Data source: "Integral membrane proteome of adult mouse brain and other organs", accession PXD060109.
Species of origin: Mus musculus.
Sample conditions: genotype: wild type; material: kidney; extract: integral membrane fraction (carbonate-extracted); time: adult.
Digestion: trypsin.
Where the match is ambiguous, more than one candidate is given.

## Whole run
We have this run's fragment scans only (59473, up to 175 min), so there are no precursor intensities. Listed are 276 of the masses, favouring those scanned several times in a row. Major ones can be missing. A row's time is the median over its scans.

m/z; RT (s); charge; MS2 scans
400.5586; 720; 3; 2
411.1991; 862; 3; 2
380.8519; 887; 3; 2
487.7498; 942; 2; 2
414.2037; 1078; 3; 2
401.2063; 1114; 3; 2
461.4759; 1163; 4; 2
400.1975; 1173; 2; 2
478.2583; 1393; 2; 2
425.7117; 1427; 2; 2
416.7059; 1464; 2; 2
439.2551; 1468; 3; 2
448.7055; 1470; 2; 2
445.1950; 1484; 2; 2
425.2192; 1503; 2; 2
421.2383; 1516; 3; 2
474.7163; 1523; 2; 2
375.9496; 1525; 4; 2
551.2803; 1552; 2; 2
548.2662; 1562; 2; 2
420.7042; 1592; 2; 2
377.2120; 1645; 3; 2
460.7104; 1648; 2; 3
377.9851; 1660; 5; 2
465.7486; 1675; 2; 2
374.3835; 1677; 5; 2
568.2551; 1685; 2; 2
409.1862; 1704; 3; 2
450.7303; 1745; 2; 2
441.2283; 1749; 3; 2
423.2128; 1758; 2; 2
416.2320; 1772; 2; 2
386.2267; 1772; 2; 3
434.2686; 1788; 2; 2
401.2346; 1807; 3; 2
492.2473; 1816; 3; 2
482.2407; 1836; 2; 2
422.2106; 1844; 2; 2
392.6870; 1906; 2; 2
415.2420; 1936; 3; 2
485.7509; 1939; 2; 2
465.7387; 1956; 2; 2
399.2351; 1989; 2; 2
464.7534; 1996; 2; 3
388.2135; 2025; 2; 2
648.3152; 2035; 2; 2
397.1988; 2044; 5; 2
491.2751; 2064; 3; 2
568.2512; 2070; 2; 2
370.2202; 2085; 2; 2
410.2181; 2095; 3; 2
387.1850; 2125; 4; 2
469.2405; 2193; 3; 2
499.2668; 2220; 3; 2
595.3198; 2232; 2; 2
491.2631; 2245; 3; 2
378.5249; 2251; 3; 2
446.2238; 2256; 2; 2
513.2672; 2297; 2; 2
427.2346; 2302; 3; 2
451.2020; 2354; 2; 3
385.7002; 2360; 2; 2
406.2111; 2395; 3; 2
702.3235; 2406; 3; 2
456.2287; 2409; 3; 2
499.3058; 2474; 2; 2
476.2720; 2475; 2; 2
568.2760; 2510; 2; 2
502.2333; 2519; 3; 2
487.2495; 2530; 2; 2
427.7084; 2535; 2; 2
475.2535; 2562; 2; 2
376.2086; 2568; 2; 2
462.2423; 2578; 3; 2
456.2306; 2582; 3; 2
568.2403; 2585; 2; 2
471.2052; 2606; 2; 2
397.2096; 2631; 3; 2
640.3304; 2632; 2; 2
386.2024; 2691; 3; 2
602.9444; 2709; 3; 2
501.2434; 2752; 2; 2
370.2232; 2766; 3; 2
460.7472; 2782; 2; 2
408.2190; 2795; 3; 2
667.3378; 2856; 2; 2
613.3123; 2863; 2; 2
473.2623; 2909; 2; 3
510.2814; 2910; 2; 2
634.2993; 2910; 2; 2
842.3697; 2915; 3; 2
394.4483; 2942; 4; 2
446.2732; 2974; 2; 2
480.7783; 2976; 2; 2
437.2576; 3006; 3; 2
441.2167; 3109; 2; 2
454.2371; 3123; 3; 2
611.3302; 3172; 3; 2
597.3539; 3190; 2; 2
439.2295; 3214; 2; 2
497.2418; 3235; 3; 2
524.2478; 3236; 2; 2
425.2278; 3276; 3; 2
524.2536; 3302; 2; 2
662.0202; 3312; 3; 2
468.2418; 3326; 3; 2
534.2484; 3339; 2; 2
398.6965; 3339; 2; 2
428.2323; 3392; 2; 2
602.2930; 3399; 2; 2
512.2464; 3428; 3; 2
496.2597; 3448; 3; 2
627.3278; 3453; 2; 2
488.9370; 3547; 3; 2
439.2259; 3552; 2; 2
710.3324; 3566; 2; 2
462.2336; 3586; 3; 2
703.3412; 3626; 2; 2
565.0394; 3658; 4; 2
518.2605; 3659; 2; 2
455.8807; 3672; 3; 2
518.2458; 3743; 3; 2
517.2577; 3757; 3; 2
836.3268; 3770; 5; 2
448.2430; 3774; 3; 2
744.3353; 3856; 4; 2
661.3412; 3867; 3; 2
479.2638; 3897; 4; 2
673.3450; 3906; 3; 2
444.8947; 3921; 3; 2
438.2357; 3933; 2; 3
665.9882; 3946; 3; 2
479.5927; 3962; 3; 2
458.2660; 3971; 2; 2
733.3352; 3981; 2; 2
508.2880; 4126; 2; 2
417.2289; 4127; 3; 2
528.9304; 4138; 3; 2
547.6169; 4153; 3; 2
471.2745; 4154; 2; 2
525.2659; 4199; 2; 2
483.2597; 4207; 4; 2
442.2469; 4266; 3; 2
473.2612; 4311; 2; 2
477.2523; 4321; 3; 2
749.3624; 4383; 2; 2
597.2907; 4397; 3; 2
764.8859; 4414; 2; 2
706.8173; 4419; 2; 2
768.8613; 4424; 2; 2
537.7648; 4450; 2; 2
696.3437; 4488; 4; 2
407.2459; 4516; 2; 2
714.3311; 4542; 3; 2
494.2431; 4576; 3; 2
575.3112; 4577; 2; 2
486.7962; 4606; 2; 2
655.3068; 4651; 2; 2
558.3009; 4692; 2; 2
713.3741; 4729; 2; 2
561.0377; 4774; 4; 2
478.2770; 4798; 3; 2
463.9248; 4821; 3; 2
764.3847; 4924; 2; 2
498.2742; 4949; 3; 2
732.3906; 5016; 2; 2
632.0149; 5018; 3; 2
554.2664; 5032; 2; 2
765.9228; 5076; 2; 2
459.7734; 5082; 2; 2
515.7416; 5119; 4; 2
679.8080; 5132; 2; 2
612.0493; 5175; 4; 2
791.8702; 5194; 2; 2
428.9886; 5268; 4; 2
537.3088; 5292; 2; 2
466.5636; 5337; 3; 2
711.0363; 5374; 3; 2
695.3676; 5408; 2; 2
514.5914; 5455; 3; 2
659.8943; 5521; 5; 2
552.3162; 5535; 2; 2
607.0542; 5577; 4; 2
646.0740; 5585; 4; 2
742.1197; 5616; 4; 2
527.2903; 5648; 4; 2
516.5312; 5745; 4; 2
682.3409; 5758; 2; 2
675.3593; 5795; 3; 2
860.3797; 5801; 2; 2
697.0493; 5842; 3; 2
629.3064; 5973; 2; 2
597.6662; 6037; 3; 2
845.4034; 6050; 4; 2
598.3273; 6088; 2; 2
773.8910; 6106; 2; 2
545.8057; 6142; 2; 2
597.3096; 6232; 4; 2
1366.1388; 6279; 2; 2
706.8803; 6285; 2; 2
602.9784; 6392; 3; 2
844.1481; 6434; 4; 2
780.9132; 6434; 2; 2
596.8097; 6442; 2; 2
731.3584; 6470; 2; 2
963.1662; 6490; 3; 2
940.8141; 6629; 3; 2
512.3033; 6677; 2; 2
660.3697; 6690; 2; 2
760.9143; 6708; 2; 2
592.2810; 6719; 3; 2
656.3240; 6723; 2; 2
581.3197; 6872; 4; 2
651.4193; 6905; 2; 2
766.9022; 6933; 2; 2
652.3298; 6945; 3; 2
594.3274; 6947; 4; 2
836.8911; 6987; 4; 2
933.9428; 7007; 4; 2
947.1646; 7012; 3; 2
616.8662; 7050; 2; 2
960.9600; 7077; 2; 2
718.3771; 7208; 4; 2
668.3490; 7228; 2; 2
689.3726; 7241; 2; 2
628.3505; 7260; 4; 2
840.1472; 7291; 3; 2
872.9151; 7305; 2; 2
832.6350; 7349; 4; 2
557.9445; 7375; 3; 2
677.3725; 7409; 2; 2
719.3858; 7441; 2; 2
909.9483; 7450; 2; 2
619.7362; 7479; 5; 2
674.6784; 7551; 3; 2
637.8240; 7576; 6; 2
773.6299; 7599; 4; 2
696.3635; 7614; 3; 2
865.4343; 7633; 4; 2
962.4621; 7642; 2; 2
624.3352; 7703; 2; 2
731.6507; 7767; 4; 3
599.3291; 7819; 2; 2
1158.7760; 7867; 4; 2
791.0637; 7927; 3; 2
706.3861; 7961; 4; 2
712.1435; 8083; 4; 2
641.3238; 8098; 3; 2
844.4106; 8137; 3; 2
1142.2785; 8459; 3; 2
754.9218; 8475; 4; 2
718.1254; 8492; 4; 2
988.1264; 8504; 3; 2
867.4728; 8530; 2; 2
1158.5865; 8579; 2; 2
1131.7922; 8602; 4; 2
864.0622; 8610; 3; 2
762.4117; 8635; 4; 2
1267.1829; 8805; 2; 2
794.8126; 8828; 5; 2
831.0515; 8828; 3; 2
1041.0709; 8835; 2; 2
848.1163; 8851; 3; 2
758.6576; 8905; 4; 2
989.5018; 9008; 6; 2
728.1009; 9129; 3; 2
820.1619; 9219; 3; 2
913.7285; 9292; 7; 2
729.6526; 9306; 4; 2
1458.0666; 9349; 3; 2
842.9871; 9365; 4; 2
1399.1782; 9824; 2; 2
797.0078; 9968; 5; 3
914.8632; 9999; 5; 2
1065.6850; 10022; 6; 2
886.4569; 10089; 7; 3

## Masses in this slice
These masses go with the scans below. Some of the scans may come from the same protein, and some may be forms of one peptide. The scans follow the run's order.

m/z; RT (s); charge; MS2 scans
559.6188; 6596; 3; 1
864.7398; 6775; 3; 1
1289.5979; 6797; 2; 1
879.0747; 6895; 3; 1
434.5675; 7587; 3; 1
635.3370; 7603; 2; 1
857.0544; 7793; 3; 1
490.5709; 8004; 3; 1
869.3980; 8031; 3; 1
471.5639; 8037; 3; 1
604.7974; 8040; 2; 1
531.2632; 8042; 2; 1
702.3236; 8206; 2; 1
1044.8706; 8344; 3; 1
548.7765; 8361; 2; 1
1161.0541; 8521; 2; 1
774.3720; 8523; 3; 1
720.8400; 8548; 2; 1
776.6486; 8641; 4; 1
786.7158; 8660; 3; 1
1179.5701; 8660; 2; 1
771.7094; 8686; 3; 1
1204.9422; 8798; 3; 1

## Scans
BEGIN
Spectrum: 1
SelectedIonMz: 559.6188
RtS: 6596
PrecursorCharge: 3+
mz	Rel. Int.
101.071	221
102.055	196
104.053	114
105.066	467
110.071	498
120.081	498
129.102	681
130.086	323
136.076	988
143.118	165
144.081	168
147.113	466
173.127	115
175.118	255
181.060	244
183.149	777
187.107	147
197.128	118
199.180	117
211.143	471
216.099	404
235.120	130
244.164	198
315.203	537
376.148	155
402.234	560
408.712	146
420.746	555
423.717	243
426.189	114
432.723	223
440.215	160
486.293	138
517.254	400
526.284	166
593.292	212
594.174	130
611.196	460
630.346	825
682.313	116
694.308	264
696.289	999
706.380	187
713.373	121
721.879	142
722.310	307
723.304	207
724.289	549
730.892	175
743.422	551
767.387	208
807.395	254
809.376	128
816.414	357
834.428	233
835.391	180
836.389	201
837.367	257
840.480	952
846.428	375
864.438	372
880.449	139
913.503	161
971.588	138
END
Candidate sequences:
1) SQQEGGILPLLDSPAK and an aluminium ion in place of three protons (+23.958 Da), position not fixed by the fragments (very likely)
Protein: UDP-glucuronosyltransferase 1A7 (Ugt1a7, Q6ZQM8)
Matched peaks: {"696.29": "a7", "840.48": "y8", "630.35": "y6", "129.10": "y1-H2O", "402.23": "y4", "420.75": "y8^2", "743.42": "y7", "724.29": "b7", "315.20": "y3", "147.11": "y1", "611.20": "b6", "216.10": "b2", "517.25": "y5", "130.09": "y1-NH3", "837.37": "b8", "101.07": "imm Q", "526.28": "int PLLDS", "594.17": "b6-NH3", "809.38": "a8"}

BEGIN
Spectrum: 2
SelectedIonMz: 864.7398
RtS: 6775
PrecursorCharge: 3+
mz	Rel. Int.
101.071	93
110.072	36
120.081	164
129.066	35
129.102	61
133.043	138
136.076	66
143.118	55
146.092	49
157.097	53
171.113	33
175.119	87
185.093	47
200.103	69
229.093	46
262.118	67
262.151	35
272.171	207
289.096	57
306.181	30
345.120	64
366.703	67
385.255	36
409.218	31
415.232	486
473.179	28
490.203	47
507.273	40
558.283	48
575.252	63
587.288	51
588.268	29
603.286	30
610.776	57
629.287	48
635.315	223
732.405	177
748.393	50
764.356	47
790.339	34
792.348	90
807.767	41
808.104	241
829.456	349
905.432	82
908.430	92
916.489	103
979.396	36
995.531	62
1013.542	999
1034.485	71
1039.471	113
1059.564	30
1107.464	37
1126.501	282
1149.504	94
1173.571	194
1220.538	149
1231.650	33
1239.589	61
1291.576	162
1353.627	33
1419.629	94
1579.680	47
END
Candidate sequences:
1) GIFC[Propionamide]HYLEDAAQC[Carbamidomethyl]PSPPSYIPR (likely)
Protein: UDP-glucuronosyltransferase 1A7 (Ugt1a7, Q6ZQM8), if the peptide is right
Matched peaks: {"1013.54": "y9", "415.23": "y7^2", "829.46": "y7", "272.17": "y2", "1173.57": "y10", "732.41": "y6", "120.08": "imm F", "1291.58": "b11", "1220.54": "b10", "133.04": "imm C(cam)", "916.49": "y8", "1419.63": "b12", "1149.50": "b9", "101.07": "imm Q", "792.35": "b6", "175.12": "y1", "905.43": "b7", "1034.49": "b8", "200.10": "int AQ", "366.70": "y6^2", "136.08": "imm Y", "345.12": "int C[Carbamidomethyl]PS", "575.25": "b9^2", "995.53": "y9-H2O", "610.78": "b10^2", "289.10": "int QC[Carbamidomethyl]", "143.12": "a2", "157.10": "int PS-CO", "587.29": "y10^2", "629.29": "b5", "185.09": "int PS", "764.36": "a6", "507.27": "y9^2", "110.07": "imm H", "385.26": "y3", "790.34": "b13^2", "171.11": "b2", "473.18": "int QC[Carbamidomethyl]PS"}

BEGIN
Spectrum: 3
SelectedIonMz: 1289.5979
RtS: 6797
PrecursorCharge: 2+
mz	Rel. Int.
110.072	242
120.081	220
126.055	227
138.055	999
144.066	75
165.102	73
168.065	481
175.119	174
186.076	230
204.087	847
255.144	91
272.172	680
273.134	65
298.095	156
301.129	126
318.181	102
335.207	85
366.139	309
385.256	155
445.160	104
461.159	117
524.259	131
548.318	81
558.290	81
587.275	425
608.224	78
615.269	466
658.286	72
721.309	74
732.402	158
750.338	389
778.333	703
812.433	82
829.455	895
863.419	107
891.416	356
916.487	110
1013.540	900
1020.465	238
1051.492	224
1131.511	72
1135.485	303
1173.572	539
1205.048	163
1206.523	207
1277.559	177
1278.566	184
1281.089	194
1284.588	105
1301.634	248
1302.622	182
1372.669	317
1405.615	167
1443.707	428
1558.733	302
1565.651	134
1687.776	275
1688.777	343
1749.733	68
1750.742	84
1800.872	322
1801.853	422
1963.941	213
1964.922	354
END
Candidate sequences:
1) GIFC[Carbamidomethyl]HYLEDAAQC[Carbamidomethyl]PSPPSYIPR (near certain)
Protein: UDP-glucuronosyltransferase 1A7 (Ugt1a7, Q6ZQM8)
Matched peaks: {"1013.54": "y9", "829.46": "y7", "778.33": "b6", "272.17": "y2", "1173.57": "y10", "615.27": "b5", "1443.71": "y13", "587.28": "a5", "750.34": "a6", "891.42": "b7", "1688.78": "y15+i", "1800.87": "y16", "1372.67": "y12", "1135.49": "b9", "1558.73": "y14", "1687.78": "y15", "1301.63": "y11", "110.07": "imm H", "1020.47": "b8", "120.08": "imm F", "1206.52": "b10", "1281.09": "prec-NH3^2", "1278.57": "b11+i", "1277.56": "b11", "175.12": "y1", "1405.62": "b12", "732.40": "y6", "298.10": "int C[Carbamidomethyl]H", "385.26": "y3", "1565.65": "b13", "301.13": "int HY", "461.16": "int C[Carbamidomethyl]HY", "916.49": "y8", "863.42": "a7", "318.18": "b3", "255.14": "y2-NH3", "1750.74": "b15+i", "812.43": "y7-NH3", "548.32": "y4", "558.29": "int PPSYI", "608.22": "int FC[Carbamidomethyl]HY", "1749.73": "b15", "273.13": "int HY-CO"}

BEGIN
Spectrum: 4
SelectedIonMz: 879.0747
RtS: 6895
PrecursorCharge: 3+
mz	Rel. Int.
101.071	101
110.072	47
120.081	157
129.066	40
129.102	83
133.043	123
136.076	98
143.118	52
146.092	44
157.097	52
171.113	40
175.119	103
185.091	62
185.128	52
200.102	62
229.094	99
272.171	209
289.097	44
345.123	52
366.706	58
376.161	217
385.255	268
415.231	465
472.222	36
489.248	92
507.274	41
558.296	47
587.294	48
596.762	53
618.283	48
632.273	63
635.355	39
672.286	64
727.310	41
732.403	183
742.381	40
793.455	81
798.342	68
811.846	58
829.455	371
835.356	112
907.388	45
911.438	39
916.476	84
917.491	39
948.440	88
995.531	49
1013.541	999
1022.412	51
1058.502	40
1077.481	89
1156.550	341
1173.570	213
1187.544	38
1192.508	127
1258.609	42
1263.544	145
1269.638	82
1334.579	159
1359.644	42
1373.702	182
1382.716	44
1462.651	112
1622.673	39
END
Relative to scan 3, the neutral mass is about 57.02 Da heavier. Shared peaks include that scan's y1, y2, y3, y6, y7, y9 and y10. Shifted by that mass: that scan's b5 to 672.29, b6 to 835.36, b7 to 948.44, b8 to 1077.48, b9 to 1192.51.
Candidate sequences:
1) GIFC[Carbamidomethyl]H[Carbamidomethyl]YLEDAAQC[Carbamidomethyl]PSPPSYIPR (likely)
Protein: UDP-glucuronosyltransferase 1A7 (Ugt1a7, Q6ZQM8), if the peptide is right
Matched peaks: {"1013.54": "y9", "415.23": "y7^2", "829.46": "y7", "1156.55": "y10-NH3", "385.26": "y3", "1173.57": "y10", "272.17": "y2", "732.40": "y6", "1334.58": "b11", "120.08": "imm F", "1263.54": "b10", "1192.51": "b9", "133.04": "imm C(cam)", "1462.65": "b12", "835.36": "b6", "175.12": "y1", "101.07": "imm Q", "136.08": "imm Y", "1077.48": "b8", "948.44": "b7", "672.29": "b5", "632.27": "b10^2", "185.09": "int PS", "200.10": "int AQ", "811.85": "b13^2", "366.71": "y6^2", "596.76": "b9^2", "345.12": "int C[Carbamidomethyl]PS", "143.12": "a2", "157.10": "int PS-CO", "995.53": "y9-H2O", "587.29": "y10^2", "110.07": "imm H", "289.10": "int QC[Carbamidomethyl]", "507.27": "y9^2", "171.11": "b2", "635.36": "y5", "1622.67": "b13"}

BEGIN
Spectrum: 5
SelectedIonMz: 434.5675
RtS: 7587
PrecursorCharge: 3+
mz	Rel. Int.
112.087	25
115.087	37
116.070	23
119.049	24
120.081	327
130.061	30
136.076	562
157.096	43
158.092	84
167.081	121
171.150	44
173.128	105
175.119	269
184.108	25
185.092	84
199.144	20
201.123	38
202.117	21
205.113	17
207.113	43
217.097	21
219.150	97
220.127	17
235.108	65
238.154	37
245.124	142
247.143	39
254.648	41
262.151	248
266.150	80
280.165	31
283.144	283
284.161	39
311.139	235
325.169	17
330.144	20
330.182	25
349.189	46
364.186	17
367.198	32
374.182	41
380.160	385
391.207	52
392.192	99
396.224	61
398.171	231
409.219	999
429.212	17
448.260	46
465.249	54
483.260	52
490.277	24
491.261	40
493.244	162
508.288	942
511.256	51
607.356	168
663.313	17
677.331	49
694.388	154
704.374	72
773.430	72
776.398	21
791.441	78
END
Candidate sequences:
1) YFSLPSVVFSR (near certain)
Protein: UDP-glucuronosyltransferase 1A7 (Ugt1a7, Q6ZQM8)
Matched peaks: {"409.22": "y3", "508.29": "y4", "136.08": "imm Y", "380.16": "b3-H2O", "120.08": "imm F", "283.14": "a2", "175.12": "y1", "262.15": "y2", "311.14": "b2", "398.17": "b3", "607.36": "y5", "493.24": "b4-H2O", "694.39": "y6", "245.12": "y2-NH3", "167.08": "int PS-H2O", "173.13": "int SL-CO", "392.19": "y3-NH3", "219.15": "int VF-CO", "185.09": "int PS", "158.09": "y1-NH3", "266.15": "int PSV-H2O", "791.44": "y7", "773.43": "y7-H2O", "235.11": "int FS", "396.22": "y7^2", "483.26": "a4", "391.21": "y3-H2O", "511.26": "b4", "677.33": "b6-H2O", "171.15": "int VV-CO", "207.11": "int FS-CO", "157.10": "int PS-CO", "254.65": "y4^2", "491.26": "y4-NH3", "247.14": "int VF", "284.16": "int PSV", "201.12": "int SL", "112.09": "imm R-NH3", "490.28": "y4-H2O", "217.10": "int FS-H2O", "776.40": "b7-H2O", "199.14": "int VV", "205.11": "y3^2"}

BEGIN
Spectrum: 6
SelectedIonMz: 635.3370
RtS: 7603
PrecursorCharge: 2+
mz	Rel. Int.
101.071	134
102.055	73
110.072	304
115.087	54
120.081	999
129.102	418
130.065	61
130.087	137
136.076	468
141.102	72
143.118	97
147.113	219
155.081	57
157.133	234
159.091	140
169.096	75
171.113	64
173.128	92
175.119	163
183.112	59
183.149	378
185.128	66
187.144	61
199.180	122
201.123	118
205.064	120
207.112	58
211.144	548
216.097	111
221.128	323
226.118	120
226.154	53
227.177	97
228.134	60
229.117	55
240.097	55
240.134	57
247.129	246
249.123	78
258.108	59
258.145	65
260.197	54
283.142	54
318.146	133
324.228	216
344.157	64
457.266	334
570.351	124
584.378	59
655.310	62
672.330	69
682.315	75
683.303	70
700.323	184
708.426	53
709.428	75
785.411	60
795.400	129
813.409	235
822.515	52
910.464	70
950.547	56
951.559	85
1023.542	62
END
Candidate sequences:
1) SQQEGGILPLLD (near certain)
Protein: UDP-glucuronosyltransferase 1A7 (Ugt1a7, Q6ZQM8)
Matched peaks: {"457.27": "y4", "247.13": "y2", "813.41": "b8", "700.32": "b7", "101.07": "imm Q", "795.40": "b8-H2O", "570.35": "y5", "216.10": "b2", "682.32": "b7-H2O", "102.06": "imm E", "910.46": "b9", "683.30": "b7-NH3", "672.33": "a7", "344.16": "b3", "1023.54": "b10", "785.41": "a8", "229.12": "y2-H2O"}

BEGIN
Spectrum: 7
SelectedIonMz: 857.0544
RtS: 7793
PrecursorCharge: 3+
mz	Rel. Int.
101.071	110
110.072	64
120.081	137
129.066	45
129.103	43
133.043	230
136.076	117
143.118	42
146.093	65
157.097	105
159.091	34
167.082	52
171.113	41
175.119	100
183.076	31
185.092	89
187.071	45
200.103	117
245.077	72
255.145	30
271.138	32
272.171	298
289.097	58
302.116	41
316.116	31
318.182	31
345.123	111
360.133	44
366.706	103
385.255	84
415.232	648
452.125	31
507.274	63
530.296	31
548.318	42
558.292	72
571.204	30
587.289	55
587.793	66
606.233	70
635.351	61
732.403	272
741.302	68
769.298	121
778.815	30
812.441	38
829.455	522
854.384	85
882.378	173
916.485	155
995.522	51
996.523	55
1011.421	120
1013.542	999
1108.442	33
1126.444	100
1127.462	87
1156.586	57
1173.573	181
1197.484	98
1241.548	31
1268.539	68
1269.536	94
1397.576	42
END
Against scan 3, the neutral mass is about 9.04 Da lighter. Shared peaks include that scan's y2, y3, y4, y6, y7, y8, y9 and y10. Moved by the same mass: that scan's b5 to 606.23, b6 to 769.30, b7 to 882.38, b8 to 1011.42, b9 to 1126.44.
Candidate sequences:
1) GIFC[Trioxidation]HYLEDAAQC[Carbamidomethyl]PSPPSYIPR (very likely)
Protein: UDP-glucuronosyltransferase 1A7 (Ugt1a7, Q6ZQM8)
Matched peaks: {"1013.54": "y9", "415.23": "y7^2", "829.46": "y7", "272.17": "y2", "732.40": "y6", "133.04": "imm C(cam)", "1173.57": "y10", "882.38": "b7", "916.49": "y8", "120.08": "imm F", "769.30": "b6", "1011.42": "b8", "136.08": "imm Y", "200.10": "int AQ", "345.12": "int C[Carbamidomethyl]PS", "101.07": "imm Q", "157.10": "int PS-CO", "366.71": "y6^2", "175.12": "y1", "1126.44": "b9", "1197.48": "b10", "185.09": "int PS", "854.38": "a7", "385.26": "y3", "558.29": "int PPSYI", "245.08": "int ED", "606.23": "b5", "741.30": "a6", "587.79": "y10^2+i", "110.07": "imm H", "507.27": "y9^2", "635.35": "y5", "289.10": "int QC[Carbamidomethyl]", "996.52": "y9-H2O+i", "587.29": "y10^2", "167.08": "int PS-H2O", "995.52": "y9-H2O", "187.07": "int DA", "360.13": "int AQC[Carbamidomethyl]", "143.12": "a2", "548.32": "y4", "171.11": "b2", "1108.44": "b9-H2O", "271.14": "int AAQ", "316.12": "int EDA", "318.18": "b3", "452.13": "int C[Trioxidation]HY", "255.15": "y2-NH3", "778.82": "b13^2"}

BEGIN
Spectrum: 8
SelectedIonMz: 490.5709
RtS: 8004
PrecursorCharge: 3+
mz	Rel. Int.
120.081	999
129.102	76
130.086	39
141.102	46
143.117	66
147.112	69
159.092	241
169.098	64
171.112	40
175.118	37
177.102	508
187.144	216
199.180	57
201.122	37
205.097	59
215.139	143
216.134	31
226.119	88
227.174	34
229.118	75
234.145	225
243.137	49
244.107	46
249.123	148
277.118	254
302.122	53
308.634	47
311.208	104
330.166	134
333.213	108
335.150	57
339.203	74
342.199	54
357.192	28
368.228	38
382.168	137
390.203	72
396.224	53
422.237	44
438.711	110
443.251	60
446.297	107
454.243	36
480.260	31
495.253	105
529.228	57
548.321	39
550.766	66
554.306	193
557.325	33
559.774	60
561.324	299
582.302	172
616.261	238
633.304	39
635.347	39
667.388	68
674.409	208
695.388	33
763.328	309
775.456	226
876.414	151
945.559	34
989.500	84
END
Candidate sequences:
1) GFFELLFSH[Carbamidomethyl]C[Carbamidomethyl]R (very likely)
Protein: UDP-glucuronosyltransferase 1A7 (Ugt1a7, Q6ZQM8)
Matched peaks: {"120.08": "imm F", "177.10": "a2", "763.33": "y5", "277.12": "int FE", "616.26": "y4", "876.41": "y6", "249.12": "int FE-CO", "382.17": "y5^2", "438.71": "y6^2", "495.25": "y7^2", "989.50": "y7", "390.20": "int FEL", "550.77": "y8-H2O^2", "559.77": "y8^2", "205.10": "b2", "335.15": "y2", "529.23": "y3", "199.18": "int LL-CO", "308.63": "y4^2", "633.30": "y9^2", "175.12": "y1", "227.17": "int LL"}

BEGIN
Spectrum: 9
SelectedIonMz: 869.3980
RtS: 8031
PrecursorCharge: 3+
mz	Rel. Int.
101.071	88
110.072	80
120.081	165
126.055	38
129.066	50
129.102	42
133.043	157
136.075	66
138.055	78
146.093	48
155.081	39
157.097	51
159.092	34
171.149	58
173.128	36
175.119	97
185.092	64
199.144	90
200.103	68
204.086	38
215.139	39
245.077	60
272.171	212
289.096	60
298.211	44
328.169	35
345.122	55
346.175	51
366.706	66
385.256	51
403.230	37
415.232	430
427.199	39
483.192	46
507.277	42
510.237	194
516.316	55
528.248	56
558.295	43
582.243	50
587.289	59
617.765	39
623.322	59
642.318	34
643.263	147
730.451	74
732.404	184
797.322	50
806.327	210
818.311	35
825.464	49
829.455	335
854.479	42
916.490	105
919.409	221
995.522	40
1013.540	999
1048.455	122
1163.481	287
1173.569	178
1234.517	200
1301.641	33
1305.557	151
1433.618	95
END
Compared with scan 3, the neutral mass is about 27.99 Da heavier. Recurring here: scan 3's y2, y3, y6, y7, y8, y9, y10 and y11. Shifted by that mass: scan 3's b3 to 346.18, b5 to 643.26, b6 to 806.33, b7 to 919.41, b8 to 1048.46.
Candidate sequences:
1) [Formyl]-GIFC[Carbamidomethyl]HYLEDAAQC[Carbamidomethyl]PSPPSYIPR (likely)
Protein: UDP-glucuronosyltransferase 1A7 (Ugt1a7, Q6ZQM8), if the peptide is right
Matched peaks: {"1013.54": "y9", "415.23": "y7^2", "829.46": "y7", "1163.48": "b9", "919.41": "b7", "272.17": "y2", "806.33": "b6", "1234.52": "b10", "732.40": "y6", "1173.57": "y10", "120.08": "imm F", "133.04": "imm C(cam)", "1305.56": "b11", "643.26": "b5", "1048.46": "b8", "916.49": "y8", "175.12": "y1", "1433.62": "b12", "101.07": "imm Q", "110.07": "imm H", "200.10": "int AQ", "366.71": "y6^2", "136.08": "imm Y", "185.09": "int PS", "289.10": "int QC[Carbamidomethyl]", "245.08": "int ED", "587.29": "y10^2", "345.12": "int C[Carbamidomethyl]PS", "385.26": "y3", "346.18": "b3", "157.10": "int PS-CO", "797.32": "b13^2", "582.24": "b9^2", "558.30": "int PPSYI", "507.28": "y9^2", "995.52": "y9-H2O", "617.77": "b10^2", "328.17": "b3-H2O", "642.32": "y11-H2O^2", "1301.64": "y11"}

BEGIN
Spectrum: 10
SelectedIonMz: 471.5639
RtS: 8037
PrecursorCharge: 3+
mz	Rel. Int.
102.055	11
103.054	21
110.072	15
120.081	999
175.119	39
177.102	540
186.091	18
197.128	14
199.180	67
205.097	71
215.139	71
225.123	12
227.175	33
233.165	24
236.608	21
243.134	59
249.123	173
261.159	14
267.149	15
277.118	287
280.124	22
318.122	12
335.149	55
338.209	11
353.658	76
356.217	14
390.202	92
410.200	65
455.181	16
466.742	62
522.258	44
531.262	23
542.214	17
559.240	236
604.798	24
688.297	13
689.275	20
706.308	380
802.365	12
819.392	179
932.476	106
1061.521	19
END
Against scan 8, the neutral mass is about 57.02 Da lighter. Shared peaks include that scan's b2, y1 and y2. Shifted by that mass, divided by the ion's charge: that scan's y4 to 559.24, y4^2 to 280.12, y5 to 706.31, y5^2 to 353.66, y6 to 819.39.
Candidate sequences:
1) GFFELLFSHC[Carbamidomethyl]R (near certain)
Protein: UDP-glucuronosyltransferase 1A7 (Ugt1a7, Q6ZQM8)
Matched peaks: {"120.08": "imm F", "177.10": "a2", "706.31": "y5", "277.12": "int FE", "559.24": "y4", "819.39": "y6", "249.12": "int FE-CO", "932.48": "y7", "390.20": "int FEL", "353.66": "y5^2", "205.10": "b2", "215.14": "int EL-CO", "199.18": "int LL-CO", "410.20": "y6^2", "466.74": "y7^2", "243.13": "int EL", "335.15": "y2", "522.26": "y8-H2O^2", "175.12": "y1", "227.18": "int LL", "233.17": "int LF-CO", "604.80": "y9^2", "531.26": "y8^2", "280.12": "y4^2", "236.61": "y3^2", "689.28": "y5-NH3", "1061.52": "y8", "542.21": "y4-NH3", "455.18": "y3-NH3", "110.07": "imm H", "261.16": "int LF", "356.22": "int ELL", "688.30": "y5-H2O", "318.12": "y2-NH3", "225.12": "int EL-H2O", "802.37": "y6-NH3", "338.21": "int ELL-H2O", "102.06": "imm E"}

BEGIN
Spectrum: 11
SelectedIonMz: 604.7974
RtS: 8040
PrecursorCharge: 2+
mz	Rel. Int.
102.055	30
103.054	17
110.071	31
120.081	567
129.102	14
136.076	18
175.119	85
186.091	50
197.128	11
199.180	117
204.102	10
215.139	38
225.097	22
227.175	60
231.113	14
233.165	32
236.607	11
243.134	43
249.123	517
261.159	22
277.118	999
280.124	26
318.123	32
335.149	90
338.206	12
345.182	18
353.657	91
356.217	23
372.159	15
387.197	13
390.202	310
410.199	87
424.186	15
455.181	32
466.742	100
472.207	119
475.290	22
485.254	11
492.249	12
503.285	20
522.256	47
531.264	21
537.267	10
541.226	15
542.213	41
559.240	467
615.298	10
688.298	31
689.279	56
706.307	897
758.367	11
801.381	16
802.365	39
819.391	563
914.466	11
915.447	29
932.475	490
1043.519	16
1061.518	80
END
Relative to scan 10, this peptide measures about 204.09 Da lighter. Shared peaks include scan 10's y5, y5^2, y6, y6^2, y7, y7^2, y8 and y8^2.
Candidate sequences:
1) FELLFSHC[Carbamidomethyl]R (near certain)
Protein: UDP-glucuronosyltransferase 1A7 (Ugt1a7, Q6ZQM8)
Matched peaks: {"277.12": "b2", "706.31": "y5", "120.08": "imm F", "819.39": "y6", "249.12": "a2", "932.48": "y7", "559.24": "y4", "390.20": "b3", "472.21": "y3", "199.18": "int LL-CO", "466.74": "y7^2", "353.66": "y5^2", "335.15": "y2", "410.20": "y6^2", "175.12": "y1", "1061.52": "y8", "227.18": "int LL", "689.28": "y5-NH3", "522.26": "y8-H2O^2", "243.13": "int EL", "542.21": "y4-NH3", "802.37": "y6-NH3", "215.14": "int EL-CO", "455.18": "y3-NH3", "233.17": "int LF-CO", "318.12": "y2-NH3", "110.07": "imm H", "688.30": "y5-H2O", "102.06": "imm E", "915.45": "y7-NH3", "280.12": "y4^2", "356.22": "int ELL", "225.10": "int SH", "261.16": "int LF", "475.29": "a4", "531.26": "y8^2", "503.29": "b4", "801.38": "y6-H2O", "541.23": "y4-H2O", "338.21": "int ELL-H2O", "914.47": "y7-H2O"}

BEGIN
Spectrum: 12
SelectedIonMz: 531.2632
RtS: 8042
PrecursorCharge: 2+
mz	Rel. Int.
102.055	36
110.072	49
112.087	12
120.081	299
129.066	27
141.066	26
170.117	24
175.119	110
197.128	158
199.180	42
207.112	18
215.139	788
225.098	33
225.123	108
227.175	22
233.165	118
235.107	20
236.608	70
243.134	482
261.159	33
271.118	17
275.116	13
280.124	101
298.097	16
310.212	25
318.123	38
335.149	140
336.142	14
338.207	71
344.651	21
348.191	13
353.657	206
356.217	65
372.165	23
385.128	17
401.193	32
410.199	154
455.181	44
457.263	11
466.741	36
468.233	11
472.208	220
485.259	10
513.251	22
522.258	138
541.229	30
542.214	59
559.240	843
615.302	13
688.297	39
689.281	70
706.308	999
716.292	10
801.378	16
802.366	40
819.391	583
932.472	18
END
Against scan 11, the neutral mass is about 147.07 Da lighter. The peaks in common include scan 11's y4, y4^2, y5, y5^2, y6, y6^2, y7 and y7^2. Moved by the same mass: scan 11's b3 to 243.13 (b2 here), b4 to 356.22 (b3 here).
Candidate sequences:
1) ELLFSHC[Carbamidomethyl]R (near certain)
Protein: UDP-glucuronosyltransferase 1A7 (Ugt1a7, Q6ZQM8)
Matched peaks: {"706.31": "y5", "559.24": "y4", "215.14": "a2", "819.39": "y6", "243.13": "b2", "120.08": "imm F", "472.21": "y3", "353.66": "y5^2", "410.20": "y6^2", "335.15": "y2", "522.26": "prec-H2O^2", "233.17": "int LF-CO", "175.12": "y1", "225.12": "b2-H2O", "280.12": "y4^2", "338.21": "b3-H2O", "689.28": "y5-NH3", "356.22": "b3", "542.21": "y4-NH3", "110.07": "imm H", "455.18": "y3-NH3", "199.18": "int LL-CO", "802.37": "y6-NH3", "688.30": "y5-H2O", "318.12": "y2-NH3", "102.06": "a1", "466.74": "y7^2", "225.10": "int SH", "261.16": "int LF", "401.19": "y6-H2O^2", "541.23": "y4-H2O", "372.17": "int FSH", "227.18": "int LL", "344.65": "y5-H2O^2", "235.11": "int FS", "207.11": "int FS-CO", "932.47": "y7", "271.12": "y4-H2O^2", "385.13": "int SHC[Carbamidomethyl]", "801.38": "y6-H2O", "298.10": "int HC[Carbamidomethyl]", "348.19": "int LFS", "112.09": "imm R-NH3"}

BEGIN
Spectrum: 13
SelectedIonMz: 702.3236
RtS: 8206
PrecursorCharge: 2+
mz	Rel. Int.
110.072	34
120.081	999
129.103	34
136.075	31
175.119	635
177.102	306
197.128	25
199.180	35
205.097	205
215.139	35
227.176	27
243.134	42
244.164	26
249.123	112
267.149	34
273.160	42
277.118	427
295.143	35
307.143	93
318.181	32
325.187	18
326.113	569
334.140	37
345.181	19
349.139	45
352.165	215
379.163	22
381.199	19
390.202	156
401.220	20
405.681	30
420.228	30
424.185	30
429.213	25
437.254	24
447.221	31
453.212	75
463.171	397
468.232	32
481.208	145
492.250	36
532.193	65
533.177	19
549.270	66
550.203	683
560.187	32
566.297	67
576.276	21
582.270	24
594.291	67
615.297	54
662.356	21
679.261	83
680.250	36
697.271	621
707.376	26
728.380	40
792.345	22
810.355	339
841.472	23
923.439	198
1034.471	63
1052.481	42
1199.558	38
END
Relative to scan 10, the neutral mass is about 9.04 Da lighter. Shared peaks include that scan's b2 and y1. Moved by the same mass, divided by the ion's charge: that scan's y2 to 326.11, y4 to 550.20, y5 to 697.27, y5^2 to 349.14, y6 to 810.36.
Candidate sequences:
1) GFFELLFSHC[Trioxidation]R (very likely)
Protein: UDP-glucuronosyltransferase 1A7 (Ugt1a7, Q6ZQM8)
Matched peaks: {"120.08": "imm F", "550.20": "y4", "175.12": "y1", "697.27": "y5", "326.11": "y2", "277.12": "int FE", "463.17": "y3", "810.36": "y6", "177.10": "a2", "352.17": "b3", "205.10": "b2", "923.44": "y7", "390.20": "int FEL", "481.21": "b4", "249.12": "int FE-CO", "679.26": "y5-H2O", "453.21": "a4", "566.30": "a5", "594.29": "b5", "532.19": "y4-H2O", "1034.47": "y8-H2O", "349.14": "y5^2", "1052.48": "y8", "243.13": "int EL", "1199.56": "y9", "680.25": "y5-NH3", "215.14": "int EL-CO", "295.14": "int FF", "199.18": "int LL-CO", "110.07": "imm H", "267.15": "int FF-CO", "424.19": "int FFE", "405.68": "y6^2", "227.18": "int LL", "707.38": "b6", "792.35": "y6-H2O", "576.28": "b5-H2O", "533.18": "y4-NH3"}

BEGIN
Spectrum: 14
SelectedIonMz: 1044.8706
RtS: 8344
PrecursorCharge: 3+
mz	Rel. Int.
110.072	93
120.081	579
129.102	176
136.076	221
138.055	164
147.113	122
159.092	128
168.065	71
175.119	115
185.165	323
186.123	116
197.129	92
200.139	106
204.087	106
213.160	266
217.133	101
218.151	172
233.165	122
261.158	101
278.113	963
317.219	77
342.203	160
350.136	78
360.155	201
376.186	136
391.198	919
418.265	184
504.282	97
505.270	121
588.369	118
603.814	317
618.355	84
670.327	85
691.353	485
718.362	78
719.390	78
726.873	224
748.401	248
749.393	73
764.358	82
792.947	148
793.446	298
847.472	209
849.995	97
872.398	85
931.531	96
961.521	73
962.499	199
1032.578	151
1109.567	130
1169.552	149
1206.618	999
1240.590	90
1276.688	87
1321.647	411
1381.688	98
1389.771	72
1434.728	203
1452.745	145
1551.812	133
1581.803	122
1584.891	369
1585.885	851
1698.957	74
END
Candidate sequences:
1) LVEYLK[Carbamidomethyl]QTSFDAVFLDPFDVC[Carbamidomethyl]GLTVAK (likely)
Protein: UDP-glucuronosyltransferase 1A7 (Ugt1a7, Q6ZQM8), if the peptide is right
Matched peaks: {"1206.62": "y11", "120.08": "imm F", "691.35": "b11^2", "1321.65": "y12", "185.17": "a2", "603.81": "y11^2", "213.16": "b2", "748.40": "y7", "726.87": "b12^2", "136.08": "imm Y", "847.47": "y8", "1434.73": "y13", "360.16": "int DPF", "962.50": "y9", "418.27": "y4", "129.10": "y1-H2O", "218.15": "y2", "342.20": "b3", "1032.58": "b8", "1452.75": "b12", "376.19": "int FLD", "1551.81": "b13", "1109.57": "y10", "147.11": "y1", "233.17": "int FL-CO", "1581.80": "y14", "505.27": "b4", "588.37": "y6", "200.14": "y2-H2O", "261.16": "int FL", "1381.69": "b11", "931.53": "b7", "618.36": "b5", "718.36": "b12-NH3^2", "350.14": "int SFD", "317.22": "y3"}

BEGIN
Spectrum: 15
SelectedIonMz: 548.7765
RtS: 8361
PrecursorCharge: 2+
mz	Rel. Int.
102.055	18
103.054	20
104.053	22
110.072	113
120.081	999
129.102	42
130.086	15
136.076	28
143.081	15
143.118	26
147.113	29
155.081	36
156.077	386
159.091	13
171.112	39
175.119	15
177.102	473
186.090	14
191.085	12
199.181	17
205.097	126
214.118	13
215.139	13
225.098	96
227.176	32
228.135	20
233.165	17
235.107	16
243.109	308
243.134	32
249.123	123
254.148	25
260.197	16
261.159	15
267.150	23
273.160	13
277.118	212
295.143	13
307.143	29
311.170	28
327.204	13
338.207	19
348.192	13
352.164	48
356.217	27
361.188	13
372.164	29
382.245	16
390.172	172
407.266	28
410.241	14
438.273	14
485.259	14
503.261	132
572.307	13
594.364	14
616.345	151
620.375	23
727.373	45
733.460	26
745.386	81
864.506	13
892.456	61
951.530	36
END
Against scan 10, the neutral mass is about 316.13 Da lighter. Recurring here: scan 10's b2. Shifted by that mass: scan 10's y4 to 243.11 (y2 here), y6 to 503.26 (y4 here), y7 to 616.35 (y5 here), y8 to 745.39 (y6 here).
Candidate sequences:
1) GFFELLFSH (near certain)
Protein: UDP-glucuronosyltransferase 1A7 (Ugt1a7, Q6ZQM8)
Matched peaks: {"120.08": "imm F", "177.10": "a2", "156.08": "y1", "243.11": "y2", "277.12": "int FE", "616.35": "y5", "503.26": "y4", "205.10": "b2", "249.12": "int FE-CO", "110.07": "imm H", "225.10": "y2-H2O", "745.39": "y6", "892.46": "y7", "352.16": "b3", "727.37": "y6-H2O", "227.18": "int LL", "243.13": "int EL", "372.16": "y3-H2O", "356.22": "int ELL", "267.15": "int FF-CO", "338.21": "int ELL-H2O", "102.06": "imm E", "199.18": "int LL-CO", "233.17": "int LF-CO", "235.11": "int FS", "261.16": "int LF", "215.14": "int EL-CO", "295.14": "int FF", "348.19": "int LFS"}

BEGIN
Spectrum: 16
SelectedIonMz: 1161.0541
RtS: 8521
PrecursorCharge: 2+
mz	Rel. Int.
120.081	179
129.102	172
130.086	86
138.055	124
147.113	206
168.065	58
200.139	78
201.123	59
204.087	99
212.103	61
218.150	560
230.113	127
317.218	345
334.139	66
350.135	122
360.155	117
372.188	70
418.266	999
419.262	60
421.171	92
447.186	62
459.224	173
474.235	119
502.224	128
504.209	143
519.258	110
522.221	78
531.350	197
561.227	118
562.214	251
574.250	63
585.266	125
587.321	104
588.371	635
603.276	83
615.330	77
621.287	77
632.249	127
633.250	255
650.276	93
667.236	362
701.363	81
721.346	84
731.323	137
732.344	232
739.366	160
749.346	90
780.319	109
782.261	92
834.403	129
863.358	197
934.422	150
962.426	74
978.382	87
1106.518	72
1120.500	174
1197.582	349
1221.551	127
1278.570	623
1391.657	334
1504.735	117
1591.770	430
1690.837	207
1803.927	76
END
Candidate sequences:
1) QTSFDAVFLDPFDVC[Trioxidation]GLTVAK (very likely)
Protein: UDP-glucuronosyltransferase 1A7 (Ugt1a7, Q6ZQM8)
Matched peaks: {"418.27": "y4", "588.37": "y6", "218.15": "y2", "667.24": "int PFDVC[Trioxidation]G", "1197.58": "y11", "317.22": "y3", "633.25": "b6-NH3", "562.21": "b5-NH3", "147.11": "y1", "531.35": "y5", "120.08": "imm F", "459.22": "int PFDV", "129.10": "y1-H2O", "739.37": "y7", "230.11": "b2", "350.14": "int SFD", "561.23": "b5-H2O", "360.16": "int DPF", "650.28": "b6", "421.17": "int SFDA", "749.35": "b7", "130.09": "y1-NH3", "721.35": "a7", "200.14": "y2-H2O", "1106.52": "b10-H2O", "334.14": "int FDA", "447.19": "b4-NH3", "212.10": "b2-H2O", "201.12": "y2-NH3"}

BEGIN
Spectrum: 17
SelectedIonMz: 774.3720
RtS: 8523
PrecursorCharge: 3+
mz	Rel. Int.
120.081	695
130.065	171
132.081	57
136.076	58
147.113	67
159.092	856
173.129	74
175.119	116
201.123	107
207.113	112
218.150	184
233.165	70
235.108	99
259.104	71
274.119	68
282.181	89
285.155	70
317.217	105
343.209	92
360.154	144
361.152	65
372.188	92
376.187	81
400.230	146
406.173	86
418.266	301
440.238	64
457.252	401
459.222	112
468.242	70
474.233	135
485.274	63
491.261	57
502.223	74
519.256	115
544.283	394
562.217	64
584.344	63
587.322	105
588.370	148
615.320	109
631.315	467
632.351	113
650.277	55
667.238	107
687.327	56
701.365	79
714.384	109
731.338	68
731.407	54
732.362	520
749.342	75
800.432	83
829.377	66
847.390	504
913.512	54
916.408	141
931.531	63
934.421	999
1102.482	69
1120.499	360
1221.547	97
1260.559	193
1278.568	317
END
Candidate sequences:
1) QTSFDAVFLDPFDVC[Trioxidation]GLTVAK (long shot)
Protein: UDP-glucuronosyltransferase 1A7 (Ugt1a7, Q6ZQM8), if the peptide is right
Matched peaks: {"120.08": "imm F", "418.27": "y4", "218.15": "y2", "588.37": "y6", "201.12": "y2-NH3", "317.22": "y3", "749.34": "b7", "731.34": "b7-H2O", "147.11": "y1", "562.22": "b5-NH3", "650.28": "b6"}

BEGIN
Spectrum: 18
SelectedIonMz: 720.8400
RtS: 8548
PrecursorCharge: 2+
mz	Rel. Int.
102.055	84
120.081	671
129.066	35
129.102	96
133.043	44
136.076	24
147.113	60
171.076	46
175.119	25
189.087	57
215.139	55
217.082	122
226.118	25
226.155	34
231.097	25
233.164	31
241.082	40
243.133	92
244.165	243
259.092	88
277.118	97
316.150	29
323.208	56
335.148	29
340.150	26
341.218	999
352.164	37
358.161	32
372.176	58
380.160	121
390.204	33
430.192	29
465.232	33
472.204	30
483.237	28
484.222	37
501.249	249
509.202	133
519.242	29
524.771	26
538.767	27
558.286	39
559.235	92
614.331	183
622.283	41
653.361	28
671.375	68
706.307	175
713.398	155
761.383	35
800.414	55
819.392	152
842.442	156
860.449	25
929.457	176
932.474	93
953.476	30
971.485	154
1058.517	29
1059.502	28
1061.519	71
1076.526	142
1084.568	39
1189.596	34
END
Against scan 10, the neutral mass is about 28.00 Da heavier. Shared peaks include that scan's y1, y2, y4, y5, y6, y7 and y8.
Candidate sequences:
1) [Formyl]-GFFELLFSHC[Carbamidomethyl]R (very likely)
Protein: UDP-glucuronosyltransferase 1A7 (Ugt1a7, Q6ZQM8)
Matched peaks: {"120.08": "imm F", "706.31": "y5", "819.39": "y6", "509.20": "b4", "380.16": "b3", "932.47": "y7", "559.24": "y4", "102.06": "imm E", "1061.52": "y8", "133.04": "imm C(cam)", "622.28": "b5", "352.16": "a3", "390.20": "int FEL", "472.20": "y3", "335.15": "y2", "175.12": "y1"}

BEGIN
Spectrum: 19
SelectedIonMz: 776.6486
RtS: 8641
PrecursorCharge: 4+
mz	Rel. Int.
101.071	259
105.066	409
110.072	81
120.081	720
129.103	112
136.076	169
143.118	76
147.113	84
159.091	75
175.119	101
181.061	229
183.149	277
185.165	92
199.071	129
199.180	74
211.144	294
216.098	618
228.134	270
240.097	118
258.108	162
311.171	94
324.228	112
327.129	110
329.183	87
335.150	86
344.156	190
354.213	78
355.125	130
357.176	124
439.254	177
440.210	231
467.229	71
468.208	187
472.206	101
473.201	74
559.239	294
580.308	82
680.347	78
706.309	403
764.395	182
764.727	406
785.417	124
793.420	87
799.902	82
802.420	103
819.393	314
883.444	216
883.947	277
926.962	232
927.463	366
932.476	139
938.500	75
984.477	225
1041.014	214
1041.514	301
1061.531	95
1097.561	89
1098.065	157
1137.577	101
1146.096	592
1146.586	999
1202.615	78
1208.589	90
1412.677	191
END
Compared with scan 10, this peptide measures about 1690.90 Da heavier. Shared peaks include scan 10's y1, y2, y4, y5, y6, y7 and y8.
Candidate sequences:
1) SQQEGGILPLLDSPAK[Carbamidomethyl]GFFELLFSHC[Carbamidomethyl]R (likely)
Protein: UDP-glucuronosyltransferase 1A7 (Ugt1a7, Q6ZQM8), if the peptide is right
Matched peaks: {"120.08": "imm F", "216.10": "b2", "1146.10": "y19^2", "764.73": "y19^3+i", "706.31": "y5", "927.46": "y15^2+i", "819.39": "y6", "1041.51": "y17^2+i", "559.24": "y4", "211.14": "int LP", "183.15": "int LP-CO", "883.95": "y14^2+i", "228.13": "int GGI", "101.07": "imm Q", "926.96": "y15^2", "984.48": "y16^2", "883.44": "y14^2", "1041.01": "y17^2", "1412.68": "y11", "344.16": "b3", "764.40": "y19^3", "439.25": "int PLLD", "258.11": "int QE", "1098.07": "y18^2+i", "932.48": "y7", "199.07": "b2-NH3", "357.18": "int EGGI", "240.10": "int QE-H2O", "324.23": "int ILP", "327.13": "b3-NH3", "1137.58": "y19-NH3^2", "472.21": "y3", "175.12": "y1", "1061.53": "y8", "1208.59": "y9", "1097.56": "y18^2", "335.15": "y2", "110.07": "imm H", "354.21": "int PAK[Carbamidomethyl]", "1202.62": "y20^2", "473.20": "b4"}

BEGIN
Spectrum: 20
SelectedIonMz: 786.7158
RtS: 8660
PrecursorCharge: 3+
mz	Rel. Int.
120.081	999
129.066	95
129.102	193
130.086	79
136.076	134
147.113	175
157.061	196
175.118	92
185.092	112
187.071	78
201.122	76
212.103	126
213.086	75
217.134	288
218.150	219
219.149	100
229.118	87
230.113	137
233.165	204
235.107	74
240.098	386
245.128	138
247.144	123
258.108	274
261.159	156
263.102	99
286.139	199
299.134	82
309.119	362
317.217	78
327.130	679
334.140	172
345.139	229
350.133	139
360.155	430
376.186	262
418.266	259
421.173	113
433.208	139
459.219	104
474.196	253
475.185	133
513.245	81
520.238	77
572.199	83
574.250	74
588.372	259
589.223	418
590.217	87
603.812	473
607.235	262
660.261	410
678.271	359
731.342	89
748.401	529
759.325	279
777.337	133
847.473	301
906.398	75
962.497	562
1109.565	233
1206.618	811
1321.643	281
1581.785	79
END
Against scan 16, this peptide measures about 37.03 Da heavier. The peaks in common include that scan's y1, y2, y3, y4 and y6.
Candidate sequences:
1) [Formyl]-QTSFDAVFLDPFDVC[Carbamidomethyl]GLTVAK (very likely)
Protein: UDP-glucuronosyltransferase 1A7 (Ugt1a7, Q6ZQM8)
Matched peaks: {"120.08": "imm F", "1206.62": "y11", "327.13": "b3-H2O", "962.50": "y9", "748.40": "y7", "603.81": "y11^2", "360.16": "int DPF", "589.22": "b5-H2O", "660.26": "b6-H2O", "240.10": "b2-H2O", "678.27": "b6", "847.47": "y8", "217.13": "int PF-CO", "1321.64": "y12", "759.33": "b7-H2O", "258.11": "b2", "607.24": "b5", "376.19": "int FLD", "588.37": "y6", "418.27": "y4", "474.20": "b4-H2O", "1109.57": "y10", "345.14": "b3", "218.15": "y2", "233.17": "int FL-CO", "286.14": "int DAV", "157.06": "b1", "129.10": "y1-H2O", "147.11": "y1", "334.14": "int FDA", "261.16": "int FL", "433.21": "int FDAV", "350.13": "int SFD", "245.13": "int PF", "230.11": "a2", "475.19": "b4-NH3", "777.34": "b7", "247.14": "int VF", "421.17": "int SFDA", "185.09": "int DP-CO", "219.15": "int VF-CO", "263.10": "int FD", "129.07": "a1", "229.12": "int LD", "1581.79": "y14", "130.09": "y1-NH3", "187.07": "int DA", "317.22": "y3", "201.12": "y2-NH3", "213.09": "int DP", "906.40": "b8-H2O", "235.11": "int SF"}

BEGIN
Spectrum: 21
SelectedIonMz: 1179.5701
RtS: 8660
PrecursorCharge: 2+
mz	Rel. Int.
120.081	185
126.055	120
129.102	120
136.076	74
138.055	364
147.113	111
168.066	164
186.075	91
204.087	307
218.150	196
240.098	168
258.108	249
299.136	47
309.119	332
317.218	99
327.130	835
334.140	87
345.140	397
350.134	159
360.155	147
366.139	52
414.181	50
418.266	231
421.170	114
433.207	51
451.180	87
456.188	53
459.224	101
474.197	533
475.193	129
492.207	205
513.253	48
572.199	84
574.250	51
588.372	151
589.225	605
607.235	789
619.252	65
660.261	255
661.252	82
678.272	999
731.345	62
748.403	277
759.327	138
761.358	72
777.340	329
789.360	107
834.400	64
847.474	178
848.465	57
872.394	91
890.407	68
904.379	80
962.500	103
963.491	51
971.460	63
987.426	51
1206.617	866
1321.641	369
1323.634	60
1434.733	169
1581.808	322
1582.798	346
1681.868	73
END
Same neutral mass as scan 20, in a different charge state and at about the same time. Recurring here: that scan's y4, y6, y7, y8, y9, y11, y12 and y14.
Candidate sequences:
1) [Formyl]-QTSFDAVFLDPFDVC[Carbamidomethyl]GLTVAK (very likely)
Protein: UDP-glucuronosyltransferase 1A7 (Ugt1a7, Q6ZQM8)
Matched peaks: {"678.27": "b6", "1206.62": "y11", "327.13": "b3-H2O", "607.24": "b5", "589.23": "b5-H2O", "474.20": "b4-H2O", "345.14": "b3", "1321.64": "y12", "1582.80": "y14+i", "777.34": "b7", "1581.81": "y14", "748.40": "y7", "660.26": "b6-H2O", "258.11": "b2", "418.27": "y4", "492.21": "b4", "218.15": "y2", "120.08": "imm F", "847.47": "y8", "1434.73": "y13", "240.10": "b2-H2O", "350.13": "int SFD", "588.37": "y6", "360.16": "int DPF", "759.33": "b7-H2O", "129.10": "y1-H2O", "421.17": "int SFDA", "147.11": "y1", "962.50": "y9", "459.22": "int PFDV", "317.22": "y3", "451.18": "int TSFD", "334.14": "int FDA", "661.25": "b6-NH3", "619.25": "int PFDVC[Carbamidomethyl]", "433.21": "int FDAV"}

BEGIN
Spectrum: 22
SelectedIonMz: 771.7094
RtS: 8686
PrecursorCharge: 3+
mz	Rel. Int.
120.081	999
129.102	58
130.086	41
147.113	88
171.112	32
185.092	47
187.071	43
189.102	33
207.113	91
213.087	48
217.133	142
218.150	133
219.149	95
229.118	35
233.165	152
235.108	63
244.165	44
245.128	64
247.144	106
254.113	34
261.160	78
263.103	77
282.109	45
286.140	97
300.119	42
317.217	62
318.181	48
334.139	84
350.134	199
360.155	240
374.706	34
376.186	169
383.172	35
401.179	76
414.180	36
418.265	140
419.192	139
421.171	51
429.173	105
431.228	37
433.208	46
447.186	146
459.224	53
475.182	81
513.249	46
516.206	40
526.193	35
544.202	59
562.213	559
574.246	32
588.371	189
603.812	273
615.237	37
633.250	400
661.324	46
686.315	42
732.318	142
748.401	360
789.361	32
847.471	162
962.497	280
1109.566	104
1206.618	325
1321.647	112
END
Relative to scan 16, this peptide measures about 7.99 Da lighter. Recurring here: scan 16's y1, y2, y3, y4 and y6.
Candidate sequences:
1) [Gln->pyro-Glu]-QTSFDAVFLDPFDVC[Carbamidomethyl]GLTVAK (near certain)
Protein: UDP-glucuronosyltransferase 1A7 (Ugt1a7, Q6ZQM8)
Matched peaks: {"120.08": "imm F", "562.21": "b5", "633.25": "b6", "748.40": "y7", "1206.62": "y11", "962.50": "y9", "603.81": "y11^2", "360.16": "int DPF", "350.13": "int SFD", "588.37": "y6", "376.19": "int FLD", "847.47": "y8", "233.17": "int FL-CO", "447.19": "b4", "217.13": "int PF-CO", "732.32": "b7", "418.27": "y4", "419.19": "a4", "218.15": "y2", "1321.65": "y12", "247.14": "int VF", "429.17": "b4-H2O", "1109.57": "y10", "286.14": "int DAV", "219.15": "int VF-CO", "207.11": "int SF-CO", "147.11": "y1", "334.14": "int FDA", "475.18": "int DPFD", "261.16": "int FL", "263.10": "int FD", "245.13": "int PF", "235.11": "int SF", "317.22": "y3", "544.20": "b5-H2O", "129.10": "y1-H2O", "459.22": "int PFDV", "421.17": "int SFDA", "318.18": "int AVF", "213.09": "b2", "185.09": "a2", "433.21": "int FDAV", "661.32": "y12^2", "282.11": "b3-H2O", "187.07": "int DA", "300.12": "b3", "130.09": "y1-NH3", "615.24": "b6-H2O", "229.12": "int LD", "374.71": "y7^2", "171.11": "int AV"}

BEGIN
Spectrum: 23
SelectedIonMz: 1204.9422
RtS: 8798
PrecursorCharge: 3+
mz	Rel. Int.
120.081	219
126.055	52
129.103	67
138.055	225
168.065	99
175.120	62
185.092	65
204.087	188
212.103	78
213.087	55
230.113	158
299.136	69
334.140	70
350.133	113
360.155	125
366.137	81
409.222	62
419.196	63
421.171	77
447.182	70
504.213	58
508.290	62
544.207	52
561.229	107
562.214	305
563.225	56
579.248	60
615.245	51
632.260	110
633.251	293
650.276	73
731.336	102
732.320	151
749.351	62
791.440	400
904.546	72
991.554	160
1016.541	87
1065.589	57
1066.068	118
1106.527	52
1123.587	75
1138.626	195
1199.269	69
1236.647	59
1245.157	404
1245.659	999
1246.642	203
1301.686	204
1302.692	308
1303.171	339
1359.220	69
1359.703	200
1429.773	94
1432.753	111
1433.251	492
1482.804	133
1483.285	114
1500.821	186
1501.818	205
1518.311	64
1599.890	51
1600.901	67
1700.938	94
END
Against scan 5, the neutral mass is about 2311.12 Da heavier. The peaks in common include that scan's y1, y3, y4 and y7.
Candidate sequences:
1) QTSFDAVFLDPFDVC[Carbamidomethyl]GLTVAKYFSLPSVVFSR (near certain)
Protein: UDP-glucuronosyltransferase 1A7 (Ugt1a7, Q6ZQM8)
Matched peaks: {"1245.66": "y22^2+i", "1245.16": "y22^2", "791.44": "y7", "1302.69": "y11+i", "562.21": "b5-NH3", "633.25": "b6-NH3", "120.08": "imm F", "1501.82": "y13+i", "1301.69": "y11", "1138.63": "y10", "1500.82": "y13", "991.55": "y9", "230.11": "b2", "732.32": "b7-NH3", "1482.80": "y13-H2O", "360.16": "int DPF", "350.13": "int SFD", "1432.75": "y25^2", "632.26": "b6-H2O", "561.23": "b5-H2O", "731.34": "b7-H2O", "1700.94": "y15", "1429.77": "y12", "212.10": "b2-H2O", "421.17": "int SFDA", "650.28": "b6", "447.18": "b4-NH3", "334.14": "int FDA", "299.14": "b3-H2O", "1199.27": "prec-NH3^3", "1359.22": "y24^2", "1600.90": "y14+i", "185.09": "int PS", "749.35": "b7", "508.29": "y4", "409.22": "y3", "175.12": "y1", "579.25": "b5", "1236.65": "y22-NH3^2", "1065.59": "y19^2", "213.09": "b2-NH3", "1106.53": "b10-H2O", "1599.89": "y14"}

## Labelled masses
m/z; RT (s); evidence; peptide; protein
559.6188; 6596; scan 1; SQQEGGILPLLDSPAK plus an aluminium ion in place of three protons (+23.958 Da), site not determined; Ugt1a7
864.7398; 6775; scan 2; GIFC[Propionamide]HYLEDAAQC[Carbamidomethyl]PSPPSYIPR (uncertain); Ugt1a7, if the peptide is right
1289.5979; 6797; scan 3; GIFC[Carbamidomethyl]HYLEDAAQC[Carbamidomethyl]PSPPSYIPR; Ugt1a7
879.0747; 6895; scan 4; GIFC[Carbamidomethyl]H[Carbamidomethyl]YLEDAAQC[Carbamidomethyl]PSPPSYIPR (uncertain); Ugt1a7, if the peptide is right
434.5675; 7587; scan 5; YFSLPSVVFSR; Ugt1a7
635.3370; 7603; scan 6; SQQEGGILPLLD; Ugt1a7
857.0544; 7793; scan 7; GIFC[Trioxidation]HYLEDAAQC[Carbamidomethyl]PSPPSYIPR; Ugt1a7
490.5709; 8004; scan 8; GFFELLFSH[Carbamidomethyl]C[Carbamidomethyl]R; Ugt1a7
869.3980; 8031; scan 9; [Formyl]-GIFC[Carbamidomethyl]HYLEDAAQC[Carbamidomethyl]PSPPSYIPR (uncertain); Ugt1a7, if the peptide is right
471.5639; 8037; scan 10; GFFELLFSHC[Carbamidomethyl]R; Ugt1a7
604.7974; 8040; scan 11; FELLFSHC[Carbamidomethyl]R; Ugt1a7
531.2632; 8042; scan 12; ELLFSHC[Carbamidomethyl]R; Ugt1a7
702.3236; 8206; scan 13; GFFELLFSHC[Trioxidation]R; Ugt1a7
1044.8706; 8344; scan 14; LVEYLK[Carbamidomethyl]QTSFDAVFLDPFDVC[Carbamidomethyl]GLTVAK (uncertain); Ugt1a7, if the peptide is right
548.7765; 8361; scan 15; GFFELLFSH; Ugt1a7
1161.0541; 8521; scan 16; QTSFDAVFLDPFDVC[Trioxidation]GLTVAK; Ugt1a7
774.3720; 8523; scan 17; QTSFDAVFLDPFDVC[Trioxidation]GLTVAK (only a guess); Ugt1a7, if the peptide is right
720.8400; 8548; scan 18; [Formyl]-GFFELLFSHC[Carbamidomethyl]R; Ugt1a7
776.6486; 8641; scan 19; SQQEGGILPLLDSPAK[Carbamidomethyl]GFFELLFSHC[Carbamidomethyl]R (uncertain); Ugt1a7, if the peptide is right
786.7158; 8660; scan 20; [Formyl]-QTSFDAVFLDPFDVC[Carbamidomethyl]GLTVAK; Ugt1a7
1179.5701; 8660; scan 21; [Formyl]-QTSFDAVFLDPFDVC[Carbamidomethyl]GLTVAK; Ugt1a7
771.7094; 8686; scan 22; [Gln->pyro-Glu]-QTSFDAVFLDPFDVC[Carbamidomethyl]GLTVAK; Ugt1a7
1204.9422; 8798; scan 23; QTSFDAVFLDPFDVC[Carbamidomethyl]GLTVAKYFSLPSVVFSR; Ugt1a7

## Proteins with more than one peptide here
- Scans 1, 3, 5, 6, 7, 8, 10, 11, 12, 13, 15, 16, 18, 20, 21, 22 and 23: 10 peptides of UDP-glucuronosyltransferase 1A7 (Ugt1a7, Q6ZQM8). These scans cover residues 100-126 and 140-193 of its 531 residues. Scans 2, 4, 9, 14, 17 and 19 may belong here too.